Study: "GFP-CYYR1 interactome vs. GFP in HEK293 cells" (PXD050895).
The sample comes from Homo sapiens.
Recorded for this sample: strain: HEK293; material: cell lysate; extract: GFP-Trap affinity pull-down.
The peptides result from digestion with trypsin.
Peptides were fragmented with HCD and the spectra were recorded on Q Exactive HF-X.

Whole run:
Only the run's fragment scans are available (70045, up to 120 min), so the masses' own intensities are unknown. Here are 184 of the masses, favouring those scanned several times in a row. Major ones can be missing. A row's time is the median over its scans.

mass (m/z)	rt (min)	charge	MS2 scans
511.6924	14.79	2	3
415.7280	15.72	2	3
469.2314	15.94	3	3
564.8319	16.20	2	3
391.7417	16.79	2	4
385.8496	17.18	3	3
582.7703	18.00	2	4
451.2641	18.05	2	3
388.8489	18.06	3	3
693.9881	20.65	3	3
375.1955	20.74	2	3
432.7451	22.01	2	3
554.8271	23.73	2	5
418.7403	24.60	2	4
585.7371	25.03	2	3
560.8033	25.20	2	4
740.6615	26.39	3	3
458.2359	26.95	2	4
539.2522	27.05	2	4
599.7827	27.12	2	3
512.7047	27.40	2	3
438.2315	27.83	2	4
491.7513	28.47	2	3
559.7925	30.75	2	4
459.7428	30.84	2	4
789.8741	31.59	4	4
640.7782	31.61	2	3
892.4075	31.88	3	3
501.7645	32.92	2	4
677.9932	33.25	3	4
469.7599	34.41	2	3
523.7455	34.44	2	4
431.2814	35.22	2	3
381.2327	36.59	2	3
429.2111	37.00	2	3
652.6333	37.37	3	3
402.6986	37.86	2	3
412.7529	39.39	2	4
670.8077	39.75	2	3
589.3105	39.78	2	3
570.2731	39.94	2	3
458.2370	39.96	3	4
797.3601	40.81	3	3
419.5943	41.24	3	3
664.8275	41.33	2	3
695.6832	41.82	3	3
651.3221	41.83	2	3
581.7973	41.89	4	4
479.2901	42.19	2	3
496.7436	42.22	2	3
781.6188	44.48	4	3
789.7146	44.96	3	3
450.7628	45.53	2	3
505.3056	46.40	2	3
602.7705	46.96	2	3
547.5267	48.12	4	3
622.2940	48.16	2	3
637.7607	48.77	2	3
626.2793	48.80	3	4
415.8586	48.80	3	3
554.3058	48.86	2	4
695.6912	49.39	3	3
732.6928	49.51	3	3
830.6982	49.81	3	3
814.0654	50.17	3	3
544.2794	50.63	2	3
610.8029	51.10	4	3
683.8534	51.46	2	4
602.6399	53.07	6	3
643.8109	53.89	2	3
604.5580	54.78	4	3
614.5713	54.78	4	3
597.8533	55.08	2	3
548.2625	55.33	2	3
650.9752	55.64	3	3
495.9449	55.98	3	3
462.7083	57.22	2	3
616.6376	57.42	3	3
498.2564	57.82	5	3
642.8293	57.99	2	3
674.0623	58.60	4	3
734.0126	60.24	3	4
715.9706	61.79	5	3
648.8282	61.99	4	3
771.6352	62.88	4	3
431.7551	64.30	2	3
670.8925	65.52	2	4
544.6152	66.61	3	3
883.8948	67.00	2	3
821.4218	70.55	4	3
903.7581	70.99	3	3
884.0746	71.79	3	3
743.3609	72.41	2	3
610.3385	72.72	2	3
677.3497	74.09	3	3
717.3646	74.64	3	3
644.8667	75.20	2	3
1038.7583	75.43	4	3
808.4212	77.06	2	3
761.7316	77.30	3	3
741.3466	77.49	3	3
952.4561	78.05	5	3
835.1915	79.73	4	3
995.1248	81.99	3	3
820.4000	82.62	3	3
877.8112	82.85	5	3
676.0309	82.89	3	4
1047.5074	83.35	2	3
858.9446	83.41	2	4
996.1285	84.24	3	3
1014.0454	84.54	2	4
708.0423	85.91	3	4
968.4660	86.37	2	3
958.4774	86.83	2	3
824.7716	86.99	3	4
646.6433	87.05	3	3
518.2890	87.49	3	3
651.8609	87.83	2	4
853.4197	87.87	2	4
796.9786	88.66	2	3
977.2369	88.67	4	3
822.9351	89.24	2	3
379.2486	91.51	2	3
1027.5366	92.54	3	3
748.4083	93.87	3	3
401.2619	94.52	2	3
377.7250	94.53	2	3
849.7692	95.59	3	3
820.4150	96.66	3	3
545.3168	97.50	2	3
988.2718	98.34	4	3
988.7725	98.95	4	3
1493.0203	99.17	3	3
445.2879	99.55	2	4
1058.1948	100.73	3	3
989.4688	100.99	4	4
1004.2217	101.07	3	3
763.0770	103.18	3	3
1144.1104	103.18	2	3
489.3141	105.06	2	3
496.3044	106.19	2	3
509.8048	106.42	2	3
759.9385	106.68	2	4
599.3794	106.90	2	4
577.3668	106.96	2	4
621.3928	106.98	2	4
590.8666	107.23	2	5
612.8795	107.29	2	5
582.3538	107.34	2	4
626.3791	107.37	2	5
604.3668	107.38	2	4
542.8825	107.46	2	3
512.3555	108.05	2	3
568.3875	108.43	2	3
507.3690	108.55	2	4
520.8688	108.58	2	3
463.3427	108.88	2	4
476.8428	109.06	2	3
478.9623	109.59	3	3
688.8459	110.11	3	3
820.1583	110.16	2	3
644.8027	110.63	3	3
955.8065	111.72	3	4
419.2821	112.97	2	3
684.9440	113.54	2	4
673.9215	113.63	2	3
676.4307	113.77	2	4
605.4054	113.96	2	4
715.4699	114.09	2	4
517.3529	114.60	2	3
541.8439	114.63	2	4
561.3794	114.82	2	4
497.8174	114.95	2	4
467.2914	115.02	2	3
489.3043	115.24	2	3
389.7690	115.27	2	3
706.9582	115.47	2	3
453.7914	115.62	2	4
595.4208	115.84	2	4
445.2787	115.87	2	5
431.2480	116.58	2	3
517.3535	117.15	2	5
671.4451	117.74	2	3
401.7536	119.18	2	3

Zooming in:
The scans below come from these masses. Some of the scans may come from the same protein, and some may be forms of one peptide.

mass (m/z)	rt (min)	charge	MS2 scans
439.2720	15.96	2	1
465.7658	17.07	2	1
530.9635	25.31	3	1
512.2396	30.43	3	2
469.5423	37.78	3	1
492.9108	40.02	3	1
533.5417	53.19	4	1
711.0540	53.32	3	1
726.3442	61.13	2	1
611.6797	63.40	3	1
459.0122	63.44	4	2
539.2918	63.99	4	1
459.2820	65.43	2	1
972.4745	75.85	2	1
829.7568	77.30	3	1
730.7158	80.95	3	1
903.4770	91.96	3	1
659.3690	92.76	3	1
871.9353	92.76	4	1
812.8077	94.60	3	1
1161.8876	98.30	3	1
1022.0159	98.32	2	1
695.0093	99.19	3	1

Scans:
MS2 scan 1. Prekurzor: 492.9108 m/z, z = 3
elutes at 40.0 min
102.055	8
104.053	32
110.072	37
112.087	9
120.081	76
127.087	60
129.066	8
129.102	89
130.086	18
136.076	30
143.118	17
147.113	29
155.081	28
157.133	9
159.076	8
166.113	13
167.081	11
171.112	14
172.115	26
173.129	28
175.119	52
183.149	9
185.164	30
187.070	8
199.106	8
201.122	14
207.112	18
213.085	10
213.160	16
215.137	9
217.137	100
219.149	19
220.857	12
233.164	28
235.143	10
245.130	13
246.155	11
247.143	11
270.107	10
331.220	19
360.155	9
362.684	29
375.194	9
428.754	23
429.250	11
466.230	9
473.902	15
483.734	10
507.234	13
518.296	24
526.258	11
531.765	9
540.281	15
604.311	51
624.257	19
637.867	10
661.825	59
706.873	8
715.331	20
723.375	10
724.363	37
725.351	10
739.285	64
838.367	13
Peptide call: GPDGAQLSSAFDRR
Reliability: 0.90
Peaks accounted for: imm. R-17 112.09, imm. F 120.08, a2 127.09, b2 155.08, y2(2+) 166.11, y1 175.12, b3 270.11, y2 331.22, y13(3+) 473.90, y9-17(2+) 531.77, y9(2+) 540.28, y11(2+) 604.31, y12(2+) 661.83

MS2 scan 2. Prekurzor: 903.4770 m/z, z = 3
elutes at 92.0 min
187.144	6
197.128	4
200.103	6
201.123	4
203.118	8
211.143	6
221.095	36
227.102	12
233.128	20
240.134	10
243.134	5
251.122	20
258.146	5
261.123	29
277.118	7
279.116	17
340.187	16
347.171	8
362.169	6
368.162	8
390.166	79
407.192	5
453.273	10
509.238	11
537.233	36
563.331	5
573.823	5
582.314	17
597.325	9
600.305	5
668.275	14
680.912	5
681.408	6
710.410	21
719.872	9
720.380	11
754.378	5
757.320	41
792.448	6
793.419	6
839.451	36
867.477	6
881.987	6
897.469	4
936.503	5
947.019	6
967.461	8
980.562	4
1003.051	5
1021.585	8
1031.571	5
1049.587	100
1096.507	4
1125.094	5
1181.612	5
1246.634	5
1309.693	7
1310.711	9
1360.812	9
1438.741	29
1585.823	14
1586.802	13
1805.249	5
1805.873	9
Peptide call: QAFLDELESSDLPVALLLAQHKDR
Reliability: 0.90
Peaks accounted for: b2 200.10, b3 347.17, y12(2+) 680.91, y12(2+) M+1 681.41, y7 867.48, y16(2+) 881.99, prec-18(3+) 897.47, y8 980.56, y18(2+) 1003.05, y20(2+) 1125.09, y21(2+) 1181.61, y22-17(2+) 1246.63, y12 1360.81

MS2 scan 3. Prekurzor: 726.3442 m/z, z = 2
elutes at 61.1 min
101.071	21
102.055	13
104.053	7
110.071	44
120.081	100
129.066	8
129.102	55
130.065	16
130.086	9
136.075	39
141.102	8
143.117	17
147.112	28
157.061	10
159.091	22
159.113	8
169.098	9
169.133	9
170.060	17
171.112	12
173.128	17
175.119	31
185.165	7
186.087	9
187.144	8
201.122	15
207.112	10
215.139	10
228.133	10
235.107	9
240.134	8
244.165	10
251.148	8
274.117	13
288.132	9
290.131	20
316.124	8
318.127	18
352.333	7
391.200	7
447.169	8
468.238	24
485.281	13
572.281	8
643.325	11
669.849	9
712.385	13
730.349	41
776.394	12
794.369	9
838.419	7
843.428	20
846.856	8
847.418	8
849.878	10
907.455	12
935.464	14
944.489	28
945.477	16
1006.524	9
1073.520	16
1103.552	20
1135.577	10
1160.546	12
Peptide call: GSFSETISAYYAR
Reliability: 0.99
Peaks accounted for: imm. E 102.06, imm. F 120.08, imm. Y 136.08, y1 175.12, b3-18 274.12, internal SET 318.13, y4 572.28, y5 643.33, y6 730.35, y7 843.43, y8 944.49, y9 1073.52, y10 1160.55

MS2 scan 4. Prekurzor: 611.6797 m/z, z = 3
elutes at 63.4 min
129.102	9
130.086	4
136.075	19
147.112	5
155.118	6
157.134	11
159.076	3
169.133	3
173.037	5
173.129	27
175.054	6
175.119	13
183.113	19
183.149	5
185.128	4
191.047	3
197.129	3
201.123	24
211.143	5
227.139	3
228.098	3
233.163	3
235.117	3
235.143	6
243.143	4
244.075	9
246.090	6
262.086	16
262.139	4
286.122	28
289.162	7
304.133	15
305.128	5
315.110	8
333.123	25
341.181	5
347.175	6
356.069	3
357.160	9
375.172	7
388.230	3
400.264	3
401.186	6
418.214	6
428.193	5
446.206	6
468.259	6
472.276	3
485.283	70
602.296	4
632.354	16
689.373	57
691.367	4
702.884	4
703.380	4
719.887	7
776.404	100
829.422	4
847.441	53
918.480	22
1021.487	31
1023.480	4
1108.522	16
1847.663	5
Peptide call: ALPLPHFDTINLPEKK
Reliability: 0.60
Peaks accounted for: y1-18 129.10, y1-17 130.09, y1 147.11, a2 157.13, b2 185.13, y12(2+) 719.89

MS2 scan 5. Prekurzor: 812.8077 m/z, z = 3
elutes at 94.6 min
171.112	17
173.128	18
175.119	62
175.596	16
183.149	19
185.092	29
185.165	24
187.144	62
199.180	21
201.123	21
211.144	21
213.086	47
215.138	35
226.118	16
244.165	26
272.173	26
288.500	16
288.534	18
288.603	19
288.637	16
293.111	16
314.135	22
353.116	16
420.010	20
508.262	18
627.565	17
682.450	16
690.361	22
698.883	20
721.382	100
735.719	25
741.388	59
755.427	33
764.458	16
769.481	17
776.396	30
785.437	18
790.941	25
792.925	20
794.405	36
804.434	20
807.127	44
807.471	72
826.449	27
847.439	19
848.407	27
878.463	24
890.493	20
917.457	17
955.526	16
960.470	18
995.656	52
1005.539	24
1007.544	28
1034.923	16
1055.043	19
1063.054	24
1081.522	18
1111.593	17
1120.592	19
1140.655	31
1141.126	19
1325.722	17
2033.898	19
Peptide call: RAPSIALGFRDAADLLSPLALLR
Reliability: 0.60
Peaks accounted for: y1 175.12, y6 682.45, b14(2+) 721.38, y7 769.48, prec-17(3+) 807.13, y9 995.66, y22(2+) 1140.66

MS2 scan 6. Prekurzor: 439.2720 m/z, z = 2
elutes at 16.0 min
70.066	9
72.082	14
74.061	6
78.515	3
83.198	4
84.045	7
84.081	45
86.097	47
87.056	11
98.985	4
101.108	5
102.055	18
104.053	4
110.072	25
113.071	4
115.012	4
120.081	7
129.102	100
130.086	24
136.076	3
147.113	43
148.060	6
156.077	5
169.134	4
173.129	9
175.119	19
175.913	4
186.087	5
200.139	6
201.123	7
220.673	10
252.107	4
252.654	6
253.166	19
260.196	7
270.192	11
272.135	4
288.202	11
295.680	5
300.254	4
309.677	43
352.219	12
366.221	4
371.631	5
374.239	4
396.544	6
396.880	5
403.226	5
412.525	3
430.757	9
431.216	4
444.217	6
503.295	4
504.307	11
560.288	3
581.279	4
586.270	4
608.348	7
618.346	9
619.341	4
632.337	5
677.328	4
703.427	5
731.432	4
Peptide call: IRPHNLK
Reliability: 0.90
Peaks accounted for: imm. P 70.07, imm. K-17 84.08, imm. L/I 86.10, imm. N 87.06, imm. K 101.11, imm. H 110.07, y1-18 129.10, y1-17 130.09, y1 147.11, internal HN 252.11, b4(2+) 252.65, b2-17 253.17, y2 260.20, b2 270.19, b5(2+) 309.68, b6(2+) 366.22, y3 374.24, prec-17(2+) 430.76, b4 504.31, y5 608.35, b5 618.35, b6 731.43

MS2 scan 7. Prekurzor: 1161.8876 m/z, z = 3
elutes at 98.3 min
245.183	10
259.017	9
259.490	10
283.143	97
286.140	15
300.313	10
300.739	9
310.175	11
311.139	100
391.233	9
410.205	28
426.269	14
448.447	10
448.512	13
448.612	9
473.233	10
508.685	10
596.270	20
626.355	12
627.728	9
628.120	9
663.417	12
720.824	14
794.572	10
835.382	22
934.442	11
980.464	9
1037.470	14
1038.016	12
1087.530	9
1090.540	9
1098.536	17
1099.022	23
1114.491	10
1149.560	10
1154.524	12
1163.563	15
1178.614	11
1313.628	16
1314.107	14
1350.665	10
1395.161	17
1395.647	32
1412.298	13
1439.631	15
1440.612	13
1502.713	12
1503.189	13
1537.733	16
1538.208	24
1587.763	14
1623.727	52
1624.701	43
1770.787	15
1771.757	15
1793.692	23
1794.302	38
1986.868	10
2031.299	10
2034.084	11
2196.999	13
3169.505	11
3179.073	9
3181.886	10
Peptide call: FYVADVYTDLTPLSKFPSPEYETFAEYYK
Reliability: 0.90
Peaks accounted for: a2 283.14, internal VAD 286.14, y2 310.18, b2 311.14, b3 410.21, internal PLSK 426.27, y3 473.23, b5 596.27, y18(2+) 1098.54, y22(2+) 1313.63, y23(2+) 1395.16, y11 1439.63, y26(2+) 1537.73, y13 1623.73, y14 1770.79

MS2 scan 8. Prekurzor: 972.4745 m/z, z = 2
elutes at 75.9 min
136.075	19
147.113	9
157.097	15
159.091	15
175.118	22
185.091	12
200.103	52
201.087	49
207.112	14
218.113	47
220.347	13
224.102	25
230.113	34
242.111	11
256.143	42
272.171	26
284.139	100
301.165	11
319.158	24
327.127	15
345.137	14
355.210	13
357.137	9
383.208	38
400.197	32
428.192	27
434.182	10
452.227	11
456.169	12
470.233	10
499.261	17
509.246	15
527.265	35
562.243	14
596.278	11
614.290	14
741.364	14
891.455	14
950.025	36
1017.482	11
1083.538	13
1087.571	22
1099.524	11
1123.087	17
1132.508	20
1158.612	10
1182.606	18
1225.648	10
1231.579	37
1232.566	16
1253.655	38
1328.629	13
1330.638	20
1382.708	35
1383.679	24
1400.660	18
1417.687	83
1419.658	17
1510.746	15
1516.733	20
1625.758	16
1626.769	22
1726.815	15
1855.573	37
Peptide call: GSPWVSVVDRVAEQDTQA
Reliability: 0.99
Peaks accounted for: internal SP-28 157.10, imm. W 159.09, internal SP 185.09, y2-18 200.10, y2-17 201.09, y2 218.11, b3-18 224.10, internal TQ 230.11, b3 242.11, internal PW-28 256.14, internal PW 284.14, y3 319.16, internal QDT-18 327.13, internal QDT 345.14, b4 428.19, y4 434.18, internal SPWV 470.23, a5 499.26, y9(2+) 509.25, b5 527.27, y5 562.24, b6-18 596.28, b6 614.29, y16-18(2+) 891.46, y9 1017.48, b10 1083.54, y10 1132.51, b11 1182.61, a12 1225.65, y11 1231.58, b12 1253.66, y12 1330.64, b13 1382.71, y13-17 1400.66, y13 1417.69, b14 1510.75, y14 1516.73, b15 1625.76, b15 M+1 1626.77, b16 1726.82

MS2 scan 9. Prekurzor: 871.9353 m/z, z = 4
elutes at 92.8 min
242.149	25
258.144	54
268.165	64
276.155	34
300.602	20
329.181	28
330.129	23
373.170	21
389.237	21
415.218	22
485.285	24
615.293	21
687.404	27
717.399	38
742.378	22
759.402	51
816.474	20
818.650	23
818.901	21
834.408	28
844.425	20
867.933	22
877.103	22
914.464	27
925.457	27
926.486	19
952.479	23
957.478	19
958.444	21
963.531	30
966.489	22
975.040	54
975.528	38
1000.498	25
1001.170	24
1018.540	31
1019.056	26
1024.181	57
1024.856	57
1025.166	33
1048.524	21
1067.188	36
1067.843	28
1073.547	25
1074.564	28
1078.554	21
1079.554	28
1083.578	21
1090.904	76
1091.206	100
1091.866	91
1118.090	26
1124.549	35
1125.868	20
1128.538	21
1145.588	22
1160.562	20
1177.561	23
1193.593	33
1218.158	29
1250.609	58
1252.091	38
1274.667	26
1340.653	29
Peptide call: LTAEAEELKPFFMKEVGSHFDDFVTNLIEK
Reliability: 0.90
Peaks accounted for: y2-18 258.14, b3-18 268.17, y2 276.16, internal TNL 329.18, internal EAE 330.13, internal TAEA 373.17, y3 389.24, b4 415.22, y4-17 485.29, b6 615.29, y6 717.40, y7 816.47, y23(3+) 914.46, y16(2+) 925.46, b17-17(2+) 952.48, y24(3+) 957.48, y8 963.53, y25(3+) 1000.50, y26(3+) 1024.18, y27(3+) 1067.19, y9 1078.55, y29(3+) 1124.55, y19(2+) 1128.54, y10 1193.59, y21(2+) 1250.61, y11 1340.65

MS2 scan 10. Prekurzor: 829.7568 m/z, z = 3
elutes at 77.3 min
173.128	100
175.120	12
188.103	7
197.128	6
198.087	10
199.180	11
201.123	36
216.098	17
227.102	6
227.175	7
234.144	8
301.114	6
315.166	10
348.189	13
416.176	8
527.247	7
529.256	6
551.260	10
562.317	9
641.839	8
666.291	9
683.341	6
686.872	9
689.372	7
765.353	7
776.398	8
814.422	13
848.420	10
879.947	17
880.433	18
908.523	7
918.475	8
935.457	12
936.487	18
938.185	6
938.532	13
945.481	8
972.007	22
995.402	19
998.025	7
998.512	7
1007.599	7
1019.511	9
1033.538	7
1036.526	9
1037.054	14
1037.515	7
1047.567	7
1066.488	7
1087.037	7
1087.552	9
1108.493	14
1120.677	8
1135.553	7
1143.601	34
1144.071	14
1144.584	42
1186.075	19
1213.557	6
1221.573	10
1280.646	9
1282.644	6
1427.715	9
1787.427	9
Peptide call: TVNTEALMTVFHPQNLETLNSK
Reliability: 0.99
Peaks accounted for: a2 173.13, internal NT-28 188.10, internal NT-18 198.09, b2 201.12, internal NT 216.10, y2 234.14, b3 315.17, y3 348.19, internal NTEA 416.18, b5-18 527.25, y5 562.32, b14-18(2+) 776.40, y14(2+) 814.42, y15(2+) 879.95, y8 918.48, y16(2+) 936.49, y17(2+) 972.01, y18(2+) 1036.53, y19(2+) 1087.04, y20-17(2+) 1135.55, y10 1143.60, y20(2+) 1144.07, y11 1280.65, y12 1427.72

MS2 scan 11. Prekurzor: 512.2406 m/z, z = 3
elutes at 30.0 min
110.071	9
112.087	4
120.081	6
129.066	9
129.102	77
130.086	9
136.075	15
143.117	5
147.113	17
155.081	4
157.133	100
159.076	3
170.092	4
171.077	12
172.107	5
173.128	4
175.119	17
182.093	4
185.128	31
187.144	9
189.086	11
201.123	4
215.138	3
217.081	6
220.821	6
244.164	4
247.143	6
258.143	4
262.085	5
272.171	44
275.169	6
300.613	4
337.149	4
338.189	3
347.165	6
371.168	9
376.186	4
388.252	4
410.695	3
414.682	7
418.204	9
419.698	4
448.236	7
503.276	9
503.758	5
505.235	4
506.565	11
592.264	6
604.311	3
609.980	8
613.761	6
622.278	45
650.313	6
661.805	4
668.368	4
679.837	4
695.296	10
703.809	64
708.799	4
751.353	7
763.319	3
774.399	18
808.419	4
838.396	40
Peptide call: KYGLNM[Oxidation]CRQCFR
Reliability: 0.90
Peaks accounted for: imm. R-17 112.09, imm. F 120.08, imm. Y 136.08, y1 175.12, prec-17(3+) 506.57, y10-17(2+) 613.76, y10(2+) 622.28, y11-17(2+) 695.30, y11(2+) 703.81

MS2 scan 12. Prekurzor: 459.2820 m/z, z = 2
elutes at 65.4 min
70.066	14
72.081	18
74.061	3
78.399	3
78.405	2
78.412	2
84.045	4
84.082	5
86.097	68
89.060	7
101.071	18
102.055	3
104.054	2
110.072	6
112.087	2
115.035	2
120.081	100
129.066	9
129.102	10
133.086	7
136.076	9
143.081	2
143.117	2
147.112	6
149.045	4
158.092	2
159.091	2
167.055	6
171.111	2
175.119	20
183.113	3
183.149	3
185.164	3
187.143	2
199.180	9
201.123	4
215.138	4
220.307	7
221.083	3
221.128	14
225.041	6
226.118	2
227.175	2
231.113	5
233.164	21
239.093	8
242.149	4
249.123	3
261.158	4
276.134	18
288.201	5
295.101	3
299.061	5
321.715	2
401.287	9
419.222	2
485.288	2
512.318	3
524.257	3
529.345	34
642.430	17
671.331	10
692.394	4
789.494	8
Peptide call: GAFIQLLR
Reliability: 0.99
Peaks accounted for: imm. Q-17 84.05, imm. L/I 86.10, a2 101.07, imm. R-17 112.09, imm. F 120.08, b2 129.07, y1-17 158.09, y1 175.12, internal LL-28 199.18, internal LL 227.18, internal FI-28 233.16, internal IQ 242.15, internal FI 261.16, b3 276.13, y2 288.20, y5(2+) 321.72, y3 401.29, y4-17 512.32, y4 529.35, y5 642.43, y6 789.49

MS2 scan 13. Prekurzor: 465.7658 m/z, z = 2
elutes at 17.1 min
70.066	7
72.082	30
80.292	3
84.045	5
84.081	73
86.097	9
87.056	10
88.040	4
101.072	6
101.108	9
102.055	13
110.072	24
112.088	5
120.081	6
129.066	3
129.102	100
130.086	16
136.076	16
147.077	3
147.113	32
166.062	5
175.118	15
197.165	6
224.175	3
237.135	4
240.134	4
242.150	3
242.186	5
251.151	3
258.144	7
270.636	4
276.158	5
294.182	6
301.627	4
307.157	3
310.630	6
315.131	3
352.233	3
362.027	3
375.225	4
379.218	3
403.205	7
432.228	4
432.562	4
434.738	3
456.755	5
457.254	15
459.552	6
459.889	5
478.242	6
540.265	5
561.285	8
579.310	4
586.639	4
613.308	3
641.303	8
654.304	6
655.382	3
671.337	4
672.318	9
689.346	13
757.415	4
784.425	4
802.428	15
Peptide call: KLQGEVEK
Reliability: 0.99
Peaks accounted for: imm. V 72.08, imm. E-18 84.05, imm. K-17 84.08, imm. L/I 86.10, imm. Q 101.07, a1 101.11, imm. E 102.06, y1-18 129.10, y1-17 130.09, y1 147.11, b2-18 224.18, b2 242.19, y2-18 258.14, y2 276.16, internal QGE 315.13, b3-18 352.23, y3 375.23, prec-18(2+) 456.76, prec-17(2+) 457.25, y5 561.29, b6 655.38, y6-18 671.34, y6-17 672.32, y6 689.35, b7 784.43, y7 802.43
Probably co-isolated: GRTYYVNHNNR, charge 3, m/z 465.23; its peaks: y1 175.12, y3 403.21, b4 478.24, y4 540.27, b5 641.30, y5 654.30

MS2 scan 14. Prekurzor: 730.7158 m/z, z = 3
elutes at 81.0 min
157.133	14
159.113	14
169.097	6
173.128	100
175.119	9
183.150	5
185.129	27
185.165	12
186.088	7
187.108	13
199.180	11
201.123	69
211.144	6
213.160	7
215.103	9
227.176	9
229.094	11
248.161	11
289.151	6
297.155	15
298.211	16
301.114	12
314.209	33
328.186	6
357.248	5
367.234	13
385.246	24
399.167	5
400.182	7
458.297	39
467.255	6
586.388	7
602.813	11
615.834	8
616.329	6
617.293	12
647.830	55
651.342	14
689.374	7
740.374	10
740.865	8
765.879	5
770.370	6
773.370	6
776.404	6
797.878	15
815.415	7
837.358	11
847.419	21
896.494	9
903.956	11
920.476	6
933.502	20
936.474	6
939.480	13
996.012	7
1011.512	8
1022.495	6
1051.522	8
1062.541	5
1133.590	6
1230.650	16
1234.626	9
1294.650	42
Peptide call: SVAEGLSGSLVQEPFQLATEK
Reliability: 0.60
Peaks accounted for: a2 159.11, b2-18 169.10, b2 187.11, y8(2+) 467.26, y6 689.37, b9-18 770.37, y8 933.50, y9 1062.54

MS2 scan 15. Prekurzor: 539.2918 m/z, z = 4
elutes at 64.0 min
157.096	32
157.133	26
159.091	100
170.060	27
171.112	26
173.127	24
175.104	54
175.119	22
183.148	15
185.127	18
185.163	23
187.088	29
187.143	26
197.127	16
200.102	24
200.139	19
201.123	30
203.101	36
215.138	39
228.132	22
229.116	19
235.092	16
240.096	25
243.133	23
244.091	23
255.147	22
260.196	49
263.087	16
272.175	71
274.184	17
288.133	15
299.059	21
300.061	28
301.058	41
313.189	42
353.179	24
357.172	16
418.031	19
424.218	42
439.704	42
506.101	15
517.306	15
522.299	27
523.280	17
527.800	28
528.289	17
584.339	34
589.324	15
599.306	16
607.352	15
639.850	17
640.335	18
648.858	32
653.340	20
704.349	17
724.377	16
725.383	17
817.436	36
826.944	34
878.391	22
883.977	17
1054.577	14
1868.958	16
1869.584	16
Peptide call: TTWINELELGKTHEIEIK
Reliability: 0.90
Peaks accounted for: imm. W 159.09, b2 203.10, y2 260.20, y9(2+) 527.80, y10(2+) 584.34, y15(3+) 589.32, y11-18(2+) 639.85, y11(2+) 648.86, y14(2+) 826.94, y9 1054.58

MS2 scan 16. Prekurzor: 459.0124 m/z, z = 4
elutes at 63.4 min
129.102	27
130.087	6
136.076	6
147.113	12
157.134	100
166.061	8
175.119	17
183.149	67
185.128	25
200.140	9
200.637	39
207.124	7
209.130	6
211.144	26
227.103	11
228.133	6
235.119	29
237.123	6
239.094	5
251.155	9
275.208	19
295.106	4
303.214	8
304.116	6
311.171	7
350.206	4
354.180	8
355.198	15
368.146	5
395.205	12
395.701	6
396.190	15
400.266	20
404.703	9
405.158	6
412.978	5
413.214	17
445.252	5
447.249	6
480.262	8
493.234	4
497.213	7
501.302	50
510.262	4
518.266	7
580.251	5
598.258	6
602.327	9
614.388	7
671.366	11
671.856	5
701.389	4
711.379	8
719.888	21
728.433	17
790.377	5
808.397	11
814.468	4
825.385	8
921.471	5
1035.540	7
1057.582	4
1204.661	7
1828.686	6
Peptide call: ALPLPHFDTINLPEKK
Reliability: 0.99
Peaks accounted for: y1-18 129.10, y1-17 130.09, y1 147.11, a2 157.13, b2 185.13, y4(2+) 251.16, y2 275.21, internal PEK 355.20, y12(3+) 480.26, internal PHFD 497.21, y4 501.30, internal PHFDT 598.26, y5 614.39, y11(2+) 671.37, y12-17(2+) 711.38, y12(2+) 719.89, y6 728.43, y9 1057.58, y10 1204.66

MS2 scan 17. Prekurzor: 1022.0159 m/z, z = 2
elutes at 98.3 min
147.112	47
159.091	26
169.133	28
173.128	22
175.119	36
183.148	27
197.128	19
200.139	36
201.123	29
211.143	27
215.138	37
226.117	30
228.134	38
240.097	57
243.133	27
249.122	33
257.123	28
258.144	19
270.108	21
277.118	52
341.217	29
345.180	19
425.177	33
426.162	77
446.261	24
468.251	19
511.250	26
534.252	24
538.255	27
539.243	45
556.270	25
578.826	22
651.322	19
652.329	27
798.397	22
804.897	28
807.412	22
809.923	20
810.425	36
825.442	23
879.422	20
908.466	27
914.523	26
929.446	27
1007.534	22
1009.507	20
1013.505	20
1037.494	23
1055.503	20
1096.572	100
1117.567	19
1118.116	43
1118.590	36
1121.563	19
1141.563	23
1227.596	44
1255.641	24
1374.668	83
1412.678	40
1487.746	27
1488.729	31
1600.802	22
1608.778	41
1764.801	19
Peptide call: QQADIIFMPYNYLLDAK
Reliability: 0.90
Peaks accounted for: y1 147.11, y2-18 200.14, y2-17 201.12, b2-17 240.10, b2 257.12, b4-18 425.18, b4-17 426.16, y4 446.26, b5-18 538.26, b5-17 539.24, b5 556.27, b6-17 652.33, b7-18 798.40, b8-18 929.45, prec-17(2+) 1013.51, y9 1096.57, y10 1227.60, y11 1374.67, y12 1487.75

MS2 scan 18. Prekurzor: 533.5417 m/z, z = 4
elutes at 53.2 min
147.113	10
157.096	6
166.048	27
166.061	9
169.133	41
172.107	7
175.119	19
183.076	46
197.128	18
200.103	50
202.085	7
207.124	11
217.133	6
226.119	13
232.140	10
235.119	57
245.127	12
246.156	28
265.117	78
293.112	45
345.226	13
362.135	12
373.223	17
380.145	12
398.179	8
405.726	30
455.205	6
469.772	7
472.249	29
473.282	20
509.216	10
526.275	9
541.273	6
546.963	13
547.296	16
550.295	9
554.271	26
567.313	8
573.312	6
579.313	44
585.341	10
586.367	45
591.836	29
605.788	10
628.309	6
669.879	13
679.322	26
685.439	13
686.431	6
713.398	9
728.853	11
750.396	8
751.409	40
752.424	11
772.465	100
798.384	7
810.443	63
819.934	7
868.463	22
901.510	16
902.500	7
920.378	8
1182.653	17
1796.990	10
Peptide call: AQPVPHYGVPFKPQIPEAR
Reliability: 0.99
Peaks accounted for: a2 172.11, y1 175.12, b2-17 183.08, b2 200.10, y2 246.16, internal PFK 373.22, internal PHY 398.18, y7(2+) 405.73, internal PHYG 455.21, y8(2+) 469.77, y4 472.25, y14(3+) 546.96, y14(3+) M+1 547.30, internal PHYGV 554.27, y15(3+) 579.31, y5 585.34, y10(2+) 591.84, y12(2+) 669.88, y6 713.40, y13(2+) 751.41, y7 810.44, y14(2+) 819.93, y15(2+) 868.46, y10 1182.65

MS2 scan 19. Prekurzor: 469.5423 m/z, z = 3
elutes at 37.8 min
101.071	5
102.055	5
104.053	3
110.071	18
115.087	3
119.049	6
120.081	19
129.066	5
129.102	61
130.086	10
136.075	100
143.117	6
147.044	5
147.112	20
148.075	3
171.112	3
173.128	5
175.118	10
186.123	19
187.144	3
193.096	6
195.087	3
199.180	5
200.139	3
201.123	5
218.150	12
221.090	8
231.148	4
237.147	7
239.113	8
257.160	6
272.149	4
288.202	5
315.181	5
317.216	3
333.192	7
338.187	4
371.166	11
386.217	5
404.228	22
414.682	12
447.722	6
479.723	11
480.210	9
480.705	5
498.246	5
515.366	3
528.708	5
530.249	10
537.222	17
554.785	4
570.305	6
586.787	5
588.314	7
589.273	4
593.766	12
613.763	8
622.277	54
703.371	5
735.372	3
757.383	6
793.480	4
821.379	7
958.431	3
Peptide call: YGLNM[Oxidation]CRQCFR
Reliability: 0.75
Peaks accounted for: imm. Q 101.07, imm. M 104.05, imm. F 120.08, imm. Y 136.08, y1 175.12, a2 193.10, b2 221.09, y7(2+) 480.21, y8-17(2+) 528.71, y8(2+) 537.22, y9(2+) 593.77, y10-17(2+) 613.76, y10(2+) 622.28
Probably co-isolated: AGKFPSLLTHNENM[Oxidation]VAK, charge 4, m/z 469.00; its peaks: b2 129.07, y1 147.11, y2 218.15, b3 257.16, y3 317.22, b4 404.23, b6 588.31, y7 821.38, y8 958.43

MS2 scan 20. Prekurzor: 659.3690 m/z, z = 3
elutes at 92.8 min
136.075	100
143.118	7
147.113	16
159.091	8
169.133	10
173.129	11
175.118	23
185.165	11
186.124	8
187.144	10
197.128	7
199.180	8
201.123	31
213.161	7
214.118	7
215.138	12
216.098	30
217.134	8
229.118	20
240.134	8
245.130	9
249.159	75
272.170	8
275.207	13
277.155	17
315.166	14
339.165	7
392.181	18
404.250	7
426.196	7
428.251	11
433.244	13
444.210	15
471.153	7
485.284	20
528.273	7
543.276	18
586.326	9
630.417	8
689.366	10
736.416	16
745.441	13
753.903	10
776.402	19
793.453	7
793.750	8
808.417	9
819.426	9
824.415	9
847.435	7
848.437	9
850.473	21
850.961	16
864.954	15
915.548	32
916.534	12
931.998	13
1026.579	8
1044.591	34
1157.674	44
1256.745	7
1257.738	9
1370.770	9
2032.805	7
Peptide call: IYDITNVLEGIDLIEKK
Reliability: 0.99
Peaks accounted for: imm. Y 136.08, y1 147.11, internal VL-28 185.17, internal NV-28 186.12, internal IT-28 187.14, internal IT-18 197.13, internal DI-28 201.12, internal VL 213.16, internal NV 214.12, internal IT 215.14, internal TN 216.10, internal DI 229.12, a2 249.16, y2 275.21, b2 277.16, internal TNV 315.17, b3 392.18, y3 404.25, internal ITNV 428.25, internal DITN 444.21, y5 630.42, y13(2+) 736.42, y6 745.44, b7 819.43, y15(2+) 850.47, y8 915.55, y16(2+) 932.00, y9-18 1026.58, y9 1044.59, y10 1157.67, y11 1256.75, y11 M+1 1257.74

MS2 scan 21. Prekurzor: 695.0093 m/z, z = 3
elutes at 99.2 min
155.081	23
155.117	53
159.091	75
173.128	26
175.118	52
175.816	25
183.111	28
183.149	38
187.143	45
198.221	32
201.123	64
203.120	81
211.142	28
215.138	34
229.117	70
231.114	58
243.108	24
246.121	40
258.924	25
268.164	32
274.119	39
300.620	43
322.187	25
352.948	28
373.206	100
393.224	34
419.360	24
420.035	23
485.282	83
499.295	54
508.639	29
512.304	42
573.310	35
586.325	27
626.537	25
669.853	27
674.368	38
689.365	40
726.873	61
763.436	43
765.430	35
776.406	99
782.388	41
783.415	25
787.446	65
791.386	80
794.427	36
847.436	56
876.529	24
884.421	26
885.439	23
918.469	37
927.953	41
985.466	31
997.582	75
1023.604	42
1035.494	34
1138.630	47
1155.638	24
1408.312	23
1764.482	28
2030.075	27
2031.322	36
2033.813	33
Peptide call: IDSWENAEDFLEKLAFR
Reliability: 0.99
Peaks accounted for: imm. W 159.09, y1 175.12, a2 201.12, b2 229.12, y2 322.19, y3 393.22, y8(2+) 512.30, y11(2+) 669.85, y12(2+) 726.87, y6 763.44, y13-18(2+) 782.39, y13(2+) 791.39, y7 876.53, y15(2+) 927.95, y16(2+) 985.47, y8 1023.60, y9 1138.63

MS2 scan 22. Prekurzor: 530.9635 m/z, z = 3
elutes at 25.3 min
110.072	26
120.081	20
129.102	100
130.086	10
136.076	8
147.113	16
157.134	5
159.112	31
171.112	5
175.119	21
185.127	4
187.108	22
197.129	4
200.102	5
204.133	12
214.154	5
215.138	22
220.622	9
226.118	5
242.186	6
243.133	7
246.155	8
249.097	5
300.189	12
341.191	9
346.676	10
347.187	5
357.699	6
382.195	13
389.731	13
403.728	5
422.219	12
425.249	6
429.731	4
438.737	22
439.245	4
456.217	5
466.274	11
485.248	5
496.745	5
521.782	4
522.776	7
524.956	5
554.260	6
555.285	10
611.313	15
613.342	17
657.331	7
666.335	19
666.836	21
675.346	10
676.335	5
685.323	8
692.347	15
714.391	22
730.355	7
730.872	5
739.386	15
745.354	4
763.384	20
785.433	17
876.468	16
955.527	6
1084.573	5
Peptide call: IKQHEGLATFYRK
Reliability: 0.99
Peaks accounted for: imm. H 110.07, imm. F 120.08, y1-18 129.10, y1-17 130.09, imm. Y 136.08, y1 147.11, b2 242.19, b6(2+) 347.19, y5(2+) 357.70, b7(2+) 403.73, b8(2+) 439.25, y3 466.27, prec-18(3+) 524.96, y10(2+) 611.31, y4 613.34, y11-18(2+) 666.34, y11-17(2+) 666.84, y11(2+) 675.35, b6-17 676.34, y5 714.39, y12-17(2+) 730.87, y12(2+) 739.39, y6 785.43, y8 955.53, y9 1084.57

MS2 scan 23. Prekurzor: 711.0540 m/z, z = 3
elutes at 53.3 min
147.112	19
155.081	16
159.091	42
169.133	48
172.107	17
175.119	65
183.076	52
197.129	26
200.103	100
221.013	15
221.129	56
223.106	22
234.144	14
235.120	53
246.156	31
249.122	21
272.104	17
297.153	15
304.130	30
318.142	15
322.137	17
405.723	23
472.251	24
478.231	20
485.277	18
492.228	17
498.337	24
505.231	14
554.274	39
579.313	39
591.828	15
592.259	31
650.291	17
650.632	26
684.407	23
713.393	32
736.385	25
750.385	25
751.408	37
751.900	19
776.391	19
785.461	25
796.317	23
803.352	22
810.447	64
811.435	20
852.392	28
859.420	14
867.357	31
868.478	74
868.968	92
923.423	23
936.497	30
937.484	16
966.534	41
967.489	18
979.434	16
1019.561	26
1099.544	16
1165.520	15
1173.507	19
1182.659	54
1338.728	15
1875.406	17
The same neutral mass as scan 18, at another charge and at about the same time. The peaks in common include scan 18's y4, y6, y7, y7(2+), y10, y10(2+), y13(2+) and y15(2+).
Peptide call: AQPVPHYGVPFKPQIPEAR
Reliability: 0.99
Peaks accounted for: a2 172.11, y1 175.12, b2-17 183.08, b2 200.10, y2 246.16, b3 297.15, y7(2+) 405.72, y4 472.25, internal PHYGV 554.27, y10(2+) 591.83, y6 713.39, y13(2+) 751.41, y7 810.45, y14-17(2+) 811.44, y15(2+) 868.48, y17(2+) 966.53, y10 1182.66, y12 1338.73

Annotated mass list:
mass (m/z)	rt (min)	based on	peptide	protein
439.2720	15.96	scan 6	IRPHNLK	GNL2
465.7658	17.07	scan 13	KLQGEVEK	PFDN6
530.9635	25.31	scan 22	IKQHEGLATFYRK	PDE12
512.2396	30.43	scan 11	KYGLNM[Oxidation]CRQCFR	RPS29
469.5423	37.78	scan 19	YGLNM[Oxidation]CRQCFR (uncertain)	RPS29, if the peptide is right
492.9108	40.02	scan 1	GPDGAQLSSAFDRR	RTEL1
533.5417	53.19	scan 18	AQPVPHYGVPFKPQIPEAR	TPX2
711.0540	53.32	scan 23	AQPVPHYGVPFKPQIPEAR	TPX2
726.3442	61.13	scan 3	GSFSETISAYYAR	RTEL1
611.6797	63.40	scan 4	ALPLPHFDTINLPEKK (uncertain)	TPX2, if the peptide is right
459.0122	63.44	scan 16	ALPLPHFDTINLPEKK	TPX2
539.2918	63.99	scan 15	TTWINELELGKTHEIEIK	BRIP1
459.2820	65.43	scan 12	GAFIQLLR	GNL2
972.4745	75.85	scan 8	GSPWVSVVDRVAEQDTQA	MPG
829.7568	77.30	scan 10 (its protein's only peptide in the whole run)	TVNTEALMTVFHPQNLETLNSK	TBC1D8B (rests on one peptide)
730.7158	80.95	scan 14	SVAEGLSGSLVQEPFQLATEK (uncertain)	TPX2, if the peptide is right
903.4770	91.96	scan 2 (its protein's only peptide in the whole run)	QAFLDELESSDLPVALLLAQHKDR	MNAT1 (rests on one peptide)
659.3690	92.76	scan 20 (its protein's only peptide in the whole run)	IYDITNVLEGIDLIEKK	E2F5 (rests on one peptide)
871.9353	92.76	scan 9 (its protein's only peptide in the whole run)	LTAEAEELKPFFMKEVGSHFDDFVTNLIEK	SOAT1 (rests on one peptide)
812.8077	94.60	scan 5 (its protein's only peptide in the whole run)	RAPSIALGFRDAADLLSPLALLR (uncertain)	MFSD10, if the peptide is right (rests on one peptide)
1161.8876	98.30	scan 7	FYVADVYTDLTPLSKFPSPEYETFAEYYK	DICER1
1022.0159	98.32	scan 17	QQADIIFMPYNYLLDAK	RTEL1
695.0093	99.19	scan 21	IDSWENAEDFLEKLAFR	GNL2

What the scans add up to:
- Scans 1, 3 and 17: 3 peptides of Regulator of telomere elongation helicase 1 (RTEL1, Q9NZ71). These scans cover residues 217-233, 519-532 and 596-608 of its 1219 residues.
- Scans 6, 12 and 21: 3 peptides of Nucleolar GTP-binding protein 2 (GNL2, Q13823). These scans cover residues 125-131, 292-299 and 412-428 of its 731 residues.
- Scans 16, 18 and 23: 2 peptides of Targeting protein for Xklp2 (TPX2, Q9ULW0). These scans cover residues 513-531 and 568-583 of its 747 residues. Scans 4 and 14 may belong here too.